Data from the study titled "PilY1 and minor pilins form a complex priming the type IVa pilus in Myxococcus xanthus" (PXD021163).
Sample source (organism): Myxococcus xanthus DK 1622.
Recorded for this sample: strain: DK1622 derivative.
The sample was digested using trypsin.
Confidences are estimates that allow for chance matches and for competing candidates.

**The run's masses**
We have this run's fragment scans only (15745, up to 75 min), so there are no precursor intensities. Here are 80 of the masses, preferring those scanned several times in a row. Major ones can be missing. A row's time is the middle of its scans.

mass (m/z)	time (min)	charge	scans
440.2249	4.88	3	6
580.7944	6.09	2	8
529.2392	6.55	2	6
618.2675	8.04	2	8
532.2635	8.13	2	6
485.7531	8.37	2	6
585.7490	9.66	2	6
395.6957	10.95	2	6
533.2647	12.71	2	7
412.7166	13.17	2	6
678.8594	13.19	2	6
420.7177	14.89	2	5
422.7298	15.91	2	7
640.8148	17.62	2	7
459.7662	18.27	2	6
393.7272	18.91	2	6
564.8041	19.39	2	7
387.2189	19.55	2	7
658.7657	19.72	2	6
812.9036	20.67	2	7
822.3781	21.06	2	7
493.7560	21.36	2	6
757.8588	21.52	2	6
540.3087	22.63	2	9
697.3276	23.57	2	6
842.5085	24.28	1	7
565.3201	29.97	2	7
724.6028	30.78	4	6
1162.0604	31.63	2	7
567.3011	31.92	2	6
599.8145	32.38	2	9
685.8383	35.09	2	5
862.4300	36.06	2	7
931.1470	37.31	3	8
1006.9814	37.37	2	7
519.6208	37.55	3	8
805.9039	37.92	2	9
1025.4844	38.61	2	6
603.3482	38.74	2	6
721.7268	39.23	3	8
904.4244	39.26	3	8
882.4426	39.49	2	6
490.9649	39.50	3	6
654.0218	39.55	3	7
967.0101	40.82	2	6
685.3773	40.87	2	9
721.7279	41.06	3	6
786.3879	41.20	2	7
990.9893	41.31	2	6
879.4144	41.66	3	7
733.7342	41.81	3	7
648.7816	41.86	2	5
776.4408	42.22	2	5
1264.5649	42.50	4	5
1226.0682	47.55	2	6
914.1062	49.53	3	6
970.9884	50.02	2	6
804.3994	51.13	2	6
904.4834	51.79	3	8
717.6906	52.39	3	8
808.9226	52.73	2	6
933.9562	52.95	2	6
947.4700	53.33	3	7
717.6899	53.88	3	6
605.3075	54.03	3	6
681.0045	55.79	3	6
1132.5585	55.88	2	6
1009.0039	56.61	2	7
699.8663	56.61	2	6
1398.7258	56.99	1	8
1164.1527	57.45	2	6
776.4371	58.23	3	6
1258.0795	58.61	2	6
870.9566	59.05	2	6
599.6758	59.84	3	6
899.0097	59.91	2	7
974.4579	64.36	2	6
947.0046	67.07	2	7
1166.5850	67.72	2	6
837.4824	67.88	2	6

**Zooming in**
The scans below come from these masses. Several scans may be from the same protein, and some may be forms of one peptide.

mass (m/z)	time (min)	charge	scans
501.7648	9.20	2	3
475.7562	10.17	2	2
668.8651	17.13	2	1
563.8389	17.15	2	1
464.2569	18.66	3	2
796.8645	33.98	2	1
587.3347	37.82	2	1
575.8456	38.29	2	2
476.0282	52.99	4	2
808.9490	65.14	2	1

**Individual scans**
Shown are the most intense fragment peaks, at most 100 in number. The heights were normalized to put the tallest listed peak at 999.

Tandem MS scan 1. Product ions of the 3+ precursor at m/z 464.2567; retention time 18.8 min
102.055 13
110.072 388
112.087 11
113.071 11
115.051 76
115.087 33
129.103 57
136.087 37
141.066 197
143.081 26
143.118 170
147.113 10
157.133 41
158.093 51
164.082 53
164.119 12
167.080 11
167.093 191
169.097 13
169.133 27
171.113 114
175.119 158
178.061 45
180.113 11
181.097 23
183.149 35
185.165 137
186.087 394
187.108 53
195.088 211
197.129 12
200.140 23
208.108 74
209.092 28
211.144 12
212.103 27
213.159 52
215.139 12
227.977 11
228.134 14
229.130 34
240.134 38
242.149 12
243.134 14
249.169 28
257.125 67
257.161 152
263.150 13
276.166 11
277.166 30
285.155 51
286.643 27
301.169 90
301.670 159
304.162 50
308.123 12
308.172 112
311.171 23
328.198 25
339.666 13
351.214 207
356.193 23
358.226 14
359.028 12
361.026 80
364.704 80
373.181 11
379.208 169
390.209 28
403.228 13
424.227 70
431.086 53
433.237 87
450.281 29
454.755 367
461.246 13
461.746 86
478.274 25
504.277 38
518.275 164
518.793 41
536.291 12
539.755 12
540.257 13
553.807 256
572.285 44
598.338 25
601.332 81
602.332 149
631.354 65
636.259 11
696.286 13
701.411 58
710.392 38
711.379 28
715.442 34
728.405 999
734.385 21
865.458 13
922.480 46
Fragment ions:
175.12  y(1)
390.21  y(4)
461.25  y(5)
518.28  y(6)
631.35  y(7)
728.41  y(8)
364.70  y(8)++
865.46  y(9)
433.24  y(9)++
922.48  y(10)
461.75  y(10)++
553.81  y(12)++
115.05  b(2)
186.09  b(3)
285.16  b(4)
356.19  b(5)
229.13  y(2)-NH3
373.18  y(4)-NH3
710.39  y(8)-H2O
711.38  y(8)-NH3
424.23  y(9)-H2O++
158.09  a(3)
257.16  a(4)
328.20  a(5)
143.12  int AV-CO
167.09  int GH-CO
171.11  int AV
183.15  int PI-CO
195.09  int GH
211.14  int PI
228.13  int GAV
242.15  int AVA
308.17  int LGH
379.21  int ALGH
110.07  H immonium
112.09  R-NH3 immonium
Sequence: GGAVALGHPIGASGAR, high, 99%

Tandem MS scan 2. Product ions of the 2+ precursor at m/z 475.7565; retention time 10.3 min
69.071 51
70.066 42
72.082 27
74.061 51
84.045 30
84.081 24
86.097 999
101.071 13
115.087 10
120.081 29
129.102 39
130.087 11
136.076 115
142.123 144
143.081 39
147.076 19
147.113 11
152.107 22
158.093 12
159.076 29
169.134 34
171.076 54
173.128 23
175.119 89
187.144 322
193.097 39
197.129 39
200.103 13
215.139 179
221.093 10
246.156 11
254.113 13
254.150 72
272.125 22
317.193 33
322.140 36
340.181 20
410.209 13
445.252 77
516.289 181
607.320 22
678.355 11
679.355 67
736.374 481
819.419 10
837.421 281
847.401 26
Fragment ions:
175.12  y(1)
246.16  y(2)
317.19  y(3)
445.25  y(4)
516.29  y(5)
679.36  y(6)
340.18  y(6)++
736.37  y(7)
837.42  y(8)
215.14  b(2)
158.09  y(1)-NH3
819.42  y(8)-H2O
410.21  y(8)-H2O++
197.13  b(2)-H2O
254.15  b(3)-H2O
187.14  a(2)
115.09  int AA-CO
143.08  int AA
159.08  int TG
193.10  int GY-CO
200.10  int AQ
221.09  int GY
322.14  int TGY
74.06  T immonium
84.05  Q-NH3 immonium
86.10  L/I immonium
101.07  Q immonium
136.08  Y immonium
Sequence: ITGYAQAAR, high, 99%

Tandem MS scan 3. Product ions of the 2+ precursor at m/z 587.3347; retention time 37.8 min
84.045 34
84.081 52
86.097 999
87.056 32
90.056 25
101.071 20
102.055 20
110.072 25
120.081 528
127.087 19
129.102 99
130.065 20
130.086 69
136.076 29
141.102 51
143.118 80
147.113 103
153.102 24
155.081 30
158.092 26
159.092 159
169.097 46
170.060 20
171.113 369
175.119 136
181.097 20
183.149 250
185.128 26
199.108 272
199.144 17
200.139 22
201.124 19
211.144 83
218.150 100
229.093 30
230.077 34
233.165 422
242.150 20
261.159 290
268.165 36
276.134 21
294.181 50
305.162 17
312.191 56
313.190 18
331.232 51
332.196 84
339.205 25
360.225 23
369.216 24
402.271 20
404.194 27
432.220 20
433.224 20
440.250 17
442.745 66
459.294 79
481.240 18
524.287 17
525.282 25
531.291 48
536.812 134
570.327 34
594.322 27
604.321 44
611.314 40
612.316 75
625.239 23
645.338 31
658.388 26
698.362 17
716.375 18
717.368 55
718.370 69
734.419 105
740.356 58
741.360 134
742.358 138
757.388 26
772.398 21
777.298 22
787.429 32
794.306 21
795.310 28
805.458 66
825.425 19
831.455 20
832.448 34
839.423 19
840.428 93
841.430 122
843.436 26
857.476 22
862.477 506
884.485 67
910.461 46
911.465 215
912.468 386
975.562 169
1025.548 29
Fragment ions:
147.11  y(1)
218.15  y(2)
331.23  y(3)
402.27  y(4)
459.29  y(5)
294.18  y(6)++
734.42  y(7)
805.46  y(8)
862.48  y(9)
975.56  y(10)
536.81  y(11)++
199.11  b(2)
312.19  b(3)
369.22  b(4)
440.25  b(5)
772.40  b(8)
843.44  b(9)
129.10  y(1)-H2O
130.09  y(1)-NH3
200.14  y(2)-H2O
201.12  y(2)-NH3
570.33  y(6)-NH3
181.10  b(2)-H2O
825.43  b(9)-H2O
171.11  a(2)
183.15  int PI-CO
185.13  int AL
211.14  int PI
242.15  int IGA
268.17  int PIG
276.13  int FQ
339.21  int PIGA
404.19  int GAFQ
84.05  Q-NH3 immonium
84.08  K-NH3 immonium
86.10  L/I immonium
101.07  Q immonium
120.08  F immonium
Sequence: TPIGAFQGALAK, high, 99%
Probably mixed in: FLAVESTTFR/2 at m/z 585.81, with y(1) 175.12, b(2) 261.16, b(3) 332.20, y(5) 611.31, y(6) 740.36, y(7) 839.42, y(8) 910.46

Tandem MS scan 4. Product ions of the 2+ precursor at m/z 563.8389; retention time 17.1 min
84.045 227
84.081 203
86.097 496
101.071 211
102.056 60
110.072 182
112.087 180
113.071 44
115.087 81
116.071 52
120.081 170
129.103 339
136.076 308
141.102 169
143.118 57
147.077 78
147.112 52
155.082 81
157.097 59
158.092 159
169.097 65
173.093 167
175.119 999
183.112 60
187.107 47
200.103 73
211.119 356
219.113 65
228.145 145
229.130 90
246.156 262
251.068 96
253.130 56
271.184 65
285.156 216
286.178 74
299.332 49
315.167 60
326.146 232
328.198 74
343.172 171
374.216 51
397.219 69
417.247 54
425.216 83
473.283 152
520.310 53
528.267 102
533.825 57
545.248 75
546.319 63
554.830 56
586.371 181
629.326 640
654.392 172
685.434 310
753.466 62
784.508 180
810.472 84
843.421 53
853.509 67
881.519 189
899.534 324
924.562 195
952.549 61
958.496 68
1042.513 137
Fragment ions:
175.12  y(1)
246.16  y(2)
374.22  y(4)
473.28  y(5)
586.37  y(6)
685.43  y(7)
784.51  y(8)
899.53  y(9)
228.15  b(2)
343.17  b(3)
654.39  b(6)
753.47  b(7)
810.47  b(8)
881.52  b(9)
952.55  b(10)
158.09  y(1)-NH3
229.13  y(2)-NH3
211.12  b(2)-NH3
326.15  b(3)-NH3
425.22  b(4)-NH3
924.56  a(10)
554.83  p-H2O++
129.10  int VG-CO
157.10  int VG
200.10  int GAA
86.10  L/I immonium
112.09  R-NH3 immonium
Sequence: ARDVVIVGAAR, high, 99%

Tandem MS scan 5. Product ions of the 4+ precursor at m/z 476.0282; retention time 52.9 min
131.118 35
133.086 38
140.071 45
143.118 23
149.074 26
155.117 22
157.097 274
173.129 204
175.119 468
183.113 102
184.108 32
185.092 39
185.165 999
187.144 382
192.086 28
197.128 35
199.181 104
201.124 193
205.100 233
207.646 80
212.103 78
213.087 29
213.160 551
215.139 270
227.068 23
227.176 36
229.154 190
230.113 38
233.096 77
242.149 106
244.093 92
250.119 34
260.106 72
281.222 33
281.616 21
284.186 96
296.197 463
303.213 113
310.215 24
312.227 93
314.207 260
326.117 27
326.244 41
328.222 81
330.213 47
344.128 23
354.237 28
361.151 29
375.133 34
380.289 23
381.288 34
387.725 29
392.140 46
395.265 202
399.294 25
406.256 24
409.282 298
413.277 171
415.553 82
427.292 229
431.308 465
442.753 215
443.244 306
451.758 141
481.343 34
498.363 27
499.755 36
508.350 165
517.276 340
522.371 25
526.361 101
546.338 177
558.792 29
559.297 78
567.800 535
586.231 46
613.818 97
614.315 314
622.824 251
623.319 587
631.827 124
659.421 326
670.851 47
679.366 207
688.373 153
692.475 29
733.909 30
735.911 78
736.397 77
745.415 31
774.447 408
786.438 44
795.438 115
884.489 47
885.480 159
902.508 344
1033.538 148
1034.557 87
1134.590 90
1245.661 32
Fragment ions:
175.12  y(1)
303.21  y(2)
431.31  y(3)
546.34  y(4)
659.42  y(5)
330.21  y(5)++
774.45  y(6)
387.73  y(6)++
902.51  y(7)
451.76  y(7)++
1033.54  y(8)
517.28  y(8)++
1134.59  y(9)
567.80  y(9)++
631.83  y(10)++
688.37  y(11)++
795.44  y(13)++
213.16  b(2)
312.23  b(3)
413.28  b(4)
526.36  b(5)
207.65  y(3)-NH3++
884.49  y(7)-H2O
885.48  y(7)-NH3
442.75  y(7)-H2O++
443.24  y(7)-NH3++
558.79  y(9)-H2O++
622.82  y(10)-H2O++
623.32  y(10)-NH3++
679.37  y(11)-H2O++
735.91  y(12)-H2O++
736.40  y(12)-NH3++
786.44  y(13)-H2O++
395.27  b(4)-H2O
508.35  b(5)-H2O
185.17  a(2)
498.36  a(5)
173.13  int VT-CO
183.11  int VT-H2O
187.14  int TL-CO
197.13  int TL-H2O
199.18  int LL-CO
201.12  int VT
205.10  int TM-CO
212.10  int QT-H2O
215.14  int TL
227.18  int LL
230.11  int QT
233.10  int TM
242.15  int LQ
244.09  int QD
260.11  int MQ
296.20  int LVT-H2O
310.22  int TLL-H2O
314.21  int LVT
328.22  int TLL
361.15  int QTM
375.13  int MQD
427.29  int LVTL
Sequence: VLVTLLQTMQDLDKKR, high, 99%

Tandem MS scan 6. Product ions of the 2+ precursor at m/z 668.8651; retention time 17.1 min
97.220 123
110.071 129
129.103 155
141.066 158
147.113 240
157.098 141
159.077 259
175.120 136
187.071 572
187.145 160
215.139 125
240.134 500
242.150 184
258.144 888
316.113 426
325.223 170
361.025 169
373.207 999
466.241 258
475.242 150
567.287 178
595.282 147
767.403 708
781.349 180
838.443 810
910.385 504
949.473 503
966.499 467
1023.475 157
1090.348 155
Fragment ions:
147.11  y(1)
373.21  y(3)
567.29  y(5)
767.40  y(7)
838.44  y(8)
966.50  y(9)
157.10  b(2)
258.14  b(3)
949.47  y(9)-NH3
475.24  y(9)-NH3++
240.13  b(3)-H2O
129.10  a(2)
141.07  int GT-H2O
159.08  int GT
187.15  int TL-CO
215.14  int TL
242.15  int LQ
110.07  H immonium
Sequence: VGTLQASIGHPEK, high, 99%
Probably mixed in: GEEIEADEYGAR/2 at m/z 669.79, with y(1) 175.12, b(2) 187.07, b(3) 316.11, y(4) 466.24, y(5) 595.28, y(7) 781.35, y(8) 910.39, y(9) 1023.48

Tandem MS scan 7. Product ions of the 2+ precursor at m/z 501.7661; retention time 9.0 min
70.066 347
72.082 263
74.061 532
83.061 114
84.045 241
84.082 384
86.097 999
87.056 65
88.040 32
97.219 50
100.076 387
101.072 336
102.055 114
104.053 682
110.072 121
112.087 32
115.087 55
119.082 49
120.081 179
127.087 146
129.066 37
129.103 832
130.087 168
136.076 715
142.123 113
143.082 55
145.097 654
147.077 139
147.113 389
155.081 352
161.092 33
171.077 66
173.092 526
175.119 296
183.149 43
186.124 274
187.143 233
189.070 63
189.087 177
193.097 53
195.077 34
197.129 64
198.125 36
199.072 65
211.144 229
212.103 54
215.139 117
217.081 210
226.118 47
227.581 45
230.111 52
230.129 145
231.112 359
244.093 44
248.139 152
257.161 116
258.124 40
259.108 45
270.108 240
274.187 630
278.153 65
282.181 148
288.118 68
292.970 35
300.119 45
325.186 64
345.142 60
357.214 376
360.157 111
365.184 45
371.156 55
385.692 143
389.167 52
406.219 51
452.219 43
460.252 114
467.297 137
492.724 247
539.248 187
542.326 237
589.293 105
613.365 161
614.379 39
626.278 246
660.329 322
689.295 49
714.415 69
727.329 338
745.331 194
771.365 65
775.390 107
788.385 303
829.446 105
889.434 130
Fragment ions:
175.12  y(1)
274.19  y(2)
460.25  y(4)
589.29  y(5)
660.33  y(6)
788.39  y(7)
889.43  y(8)
215.14  b(2)
257.16  y(2)-NH3
771.37  y(7)-NH3
385.69  y(7)-H2O++
197.13  b(2)-H2O
325.19  b(3)-H2O
187.14  a(2)
72.08  V immonium
74.06  T immonium
84.05  E-H2O immonium
86.10  L/I immonium
88.04  D immonium
101.07  Q immonium
102.06  E immonium
112.09  R-NH3 immonium
Sequence: ITQAEADVR, high, 99%
Probably mixed in: QFTSSSSMK/2 at m/z 501.73, with y(1) 147.11, y(2) 278.15, y(3) 365.18, y(4) 452.22, y(5) 539.25, y(6) 626.28, y(7) 727.33

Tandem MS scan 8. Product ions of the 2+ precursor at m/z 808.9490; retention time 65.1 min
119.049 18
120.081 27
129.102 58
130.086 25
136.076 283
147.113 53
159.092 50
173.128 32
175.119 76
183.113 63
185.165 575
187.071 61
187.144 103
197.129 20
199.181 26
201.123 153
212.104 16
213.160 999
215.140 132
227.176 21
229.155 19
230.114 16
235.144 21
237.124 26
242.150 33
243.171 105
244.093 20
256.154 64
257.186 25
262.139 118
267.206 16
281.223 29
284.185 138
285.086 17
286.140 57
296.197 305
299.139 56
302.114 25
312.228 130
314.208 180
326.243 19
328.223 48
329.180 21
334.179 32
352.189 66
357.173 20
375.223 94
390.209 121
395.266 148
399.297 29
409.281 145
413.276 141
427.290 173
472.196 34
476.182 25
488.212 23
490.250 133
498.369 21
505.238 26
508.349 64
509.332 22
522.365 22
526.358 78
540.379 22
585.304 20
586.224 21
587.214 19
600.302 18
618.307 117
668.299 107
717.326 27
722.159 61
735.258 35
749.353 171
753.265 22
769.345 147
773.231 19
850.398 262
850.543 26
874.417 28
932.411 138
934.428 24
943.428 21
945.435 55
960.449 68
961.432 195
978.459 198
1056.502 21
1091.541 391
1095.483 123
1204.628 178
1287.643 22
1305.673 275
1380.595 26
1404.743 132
Compared with scan 5, the neutral mass is about 284.20 Da lighter. The peaks in common include scan 5's b(2), b(3), b(4) and b(5). Shifted by that mass: scan 5's y(3) to 147.11 (y(1) here), y(4) to 262.14 (y(2) here), y(5) to 375.22 (y(3) here), y(6) to 490.25 (y(4) here), y(7) to 618.31 (y(5) here).
Fragment ions:
147.11  y(1)
262.14  y(2)
375.22  y(3)
490.25  y(4)
618.31  y(5)
749.35  y(6)
850.40  y(7)
978.46  y(8)
1091.54  y(9)
1204.63  y(10)
1305.67  y(11)
1404.74  y(12)
213.16  b(2)
312.23  b(3)
413.28  b(4)
526.36  b(5)
129.10  y(1)-H2O
130.09  y(1)-NH3
600.30  y(5)-H2O
960.45  y(8)-H2O
961.43  y(8)-NH3
395.27  b(4)-H2O
508.35  b(5)-H2O
850.54  b(8)-H2O
185.17  a(2)
173.13  int VT-CO
183.11  int VT-H2O
187.14  int TL-CO
197.13  int TL-H2O
199.18  int LL-CO
201.12  int VT
212.10  int QT-H2O
215.14  int TL
227.18  int LL
230.11  int QT
242.15  int LQ
244.09  int QD
296.20  int LVT-H2O
314.21  int LVT
328.22  int TLL
427.29  int LVTL
476.18  int TMQD
Sequence: VLVTLLQTMQDLDK, high, 99%
Probably mixed in: WDLSDSVAAVGEVYYTYDTNR/3 at m/z 808.70, with y(1) 175.12, b(2) 302.11, y(3) 390.21, y(4) 505.24, y(5) 668.30, y(6) 769.35, y(7) 932.41, b(9) 945.44

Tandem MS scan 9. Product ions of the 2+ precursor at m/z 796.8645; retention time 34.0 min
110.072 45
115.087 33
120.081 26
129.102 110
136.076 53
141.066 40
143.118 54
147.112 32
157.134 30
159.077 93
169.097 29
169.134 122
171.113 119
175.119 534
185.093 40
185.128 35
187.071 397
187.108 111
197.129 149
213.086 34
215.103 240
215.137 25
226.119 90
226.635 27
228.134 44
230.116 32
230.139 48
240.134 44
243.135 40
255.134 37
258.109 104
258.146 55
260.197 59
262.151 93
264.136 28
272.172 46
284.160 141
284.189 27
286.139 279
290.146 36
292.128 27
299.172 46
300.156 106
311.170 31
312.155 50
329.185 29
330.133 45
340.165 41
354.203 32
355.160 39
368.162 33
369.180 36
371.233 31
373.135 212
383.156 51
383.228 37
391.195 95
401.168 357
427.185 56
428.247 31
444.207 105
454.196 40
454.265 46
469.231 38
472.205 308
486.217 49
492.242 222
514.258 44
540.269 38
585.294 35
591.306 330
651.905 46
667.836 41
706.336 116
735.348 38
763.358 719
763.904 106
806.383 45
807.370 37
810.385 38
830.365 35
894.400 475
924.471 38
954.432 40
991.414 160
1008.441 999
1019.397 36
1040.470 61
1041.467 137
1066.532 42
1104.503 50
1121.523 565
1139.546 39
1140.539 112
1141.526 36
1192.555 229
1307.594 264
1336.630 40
Fragment ions:
175.12  y(1)
290.15  y(2)
391.20  y(3)
492.24  y(4)
591.31  y(5)
706.34  y(6)
763.36  y(7)
894.40  y(8)
1008.44  y(9)
1121.52  y(10)
1192.56  y(11)
1307.59  y(12)
187.07  b(2)
286.14  b(3)
401.17  b(4)
472.21  b(5)
585.29  b(6)
830.37  b(8)
991.41  y(9)-NH3
1104.50  y(10)-NH3
383.16  b(4)-H2O
454.20  b(5)-H2O
159.08  a(2)
258.15  a(3)
444.21  a(5)
157.13  int AL-CO
185.13  int AL
187.11  int DV-CO
215.10  int DV
228.13  int LN
299.17  int ALN
300.16  int DAL
Sequence: ADVDALNMGDVTTDR, high, 99%

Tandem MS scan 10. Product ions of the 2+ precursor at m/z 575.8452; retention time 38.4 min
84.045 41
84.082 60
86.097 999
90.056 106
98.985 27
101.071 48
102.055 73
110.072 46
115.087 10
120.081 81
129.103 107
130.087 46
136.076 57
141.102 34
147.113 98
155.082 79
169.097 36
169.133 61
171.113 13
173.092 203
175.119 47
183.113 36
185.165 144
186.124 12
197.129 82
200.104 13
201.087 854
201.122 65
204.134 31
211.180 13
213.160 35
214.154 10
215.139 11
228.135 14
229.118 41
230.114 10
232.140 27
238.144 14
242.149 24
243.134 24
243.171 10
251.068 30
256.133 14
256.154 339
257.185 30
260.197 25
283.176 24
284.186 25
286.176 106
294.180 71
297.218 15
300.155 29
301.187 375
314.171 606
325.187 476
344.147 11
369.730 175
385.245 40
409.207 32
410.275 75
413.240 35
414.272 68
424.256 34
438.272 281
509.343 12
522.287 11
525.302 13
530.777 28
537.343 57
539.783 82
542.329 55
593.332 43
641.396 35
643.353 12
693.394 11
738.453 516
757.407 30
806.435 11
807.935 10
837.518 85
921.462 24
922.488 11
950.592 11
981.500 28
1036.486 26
Fragment ions:
147.11  y(1)
204.13  y(2)
301.19  y(3)
414.27  y(4)
542.33  y(5)
641.40  y(6)
738.45  y(7)
369.73  y(7)++
837.52  y(8)
201.09  b(2)
314.17  b(3)
413.24  b(4)
129.10  y(1)-H2O
130.09  y(1)-NH3
186.12  y(2)-H2O
283.18  y(3)-H2O
525.30  y(5)-NH3
173.09  a(2)
286.18  a(3)
385.25  a(4)
155.08  int PG
169.13  int VP-CO
185.17  int IV-CO
197.13  int VP
213.16  int IV
214.15  int QI-CO
215.14  int EI-CO
228.14  int VQ
242.15  int QI
243.13  int EI
325.19  int PVQ
424.26  int VPVQ
438.27  int PVQI
84.05  E-H2O immonium
84.08  K-NH3 immonium
86.10  L/I immonium
101.07  Q immonium
102.06  E immonium
Sequence: AEIVPVQIPGK, high, 99%

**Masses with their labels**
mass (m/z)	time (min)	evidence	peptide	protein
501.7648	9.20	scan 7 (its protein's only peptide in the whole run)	ITQAEADVR	SET domain protein (Q1D9S5) (rests on one peptide)
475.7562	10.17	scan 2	ITGYAQAAR	acetyl-CoA C-acetyltransferase (Q1D5V0)
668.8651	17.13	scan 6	VGTLQASIGHPEK	Peptidase, M13 (Neprilysin) family (Q1D6T6)
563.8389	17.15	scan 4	ARDVVIVGAAR	acetyl-CoA C-acetyltransferase (Q1D5V0)
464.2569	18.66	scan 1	GGAVALGHPIGASGAR	acetyl-CoA C-acetyltransferase (Q1D5V0)
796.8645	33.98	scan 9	ADVDALNMGDVTTDR	Peptidase, M13 (Neprilysin) family (Q1D6T6)
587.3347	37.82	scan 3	TPIGAFQGALAK	acetyl-CoA C-acetyltransferase (Q1D5V0)
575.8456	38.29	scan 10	AEIVPVQIPGK	acetyl-CoA C-acetyltransferase (Q1D5V0)
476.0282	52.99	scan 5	VLVTLLQTMQDLDKKR	acetyl-CoA C-acetyltransferase (Q1D5V0)
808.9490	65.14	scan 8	VLVTLLQTMQDLDK	acetyl-CoA C-acetyltransferase (Q1D5V0)

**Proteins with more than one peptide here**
- Scans 1, 2, 3, 4, 5, 8 and 10: 7 peptides of acetyl-CoA C-acetyltransferase (MXAN_3791, Q1D5V0). These scans cover residues 2-24, 198-208, 277-285 and 343-374 of its 393 residues.
- Scans 6 and 9: 2 peptides of Peptidase, M13 (Neprilysin) family (MXAN_3440, Q1D6T6). These scans cover residues 179-193 and 449-461 of its 714 residues.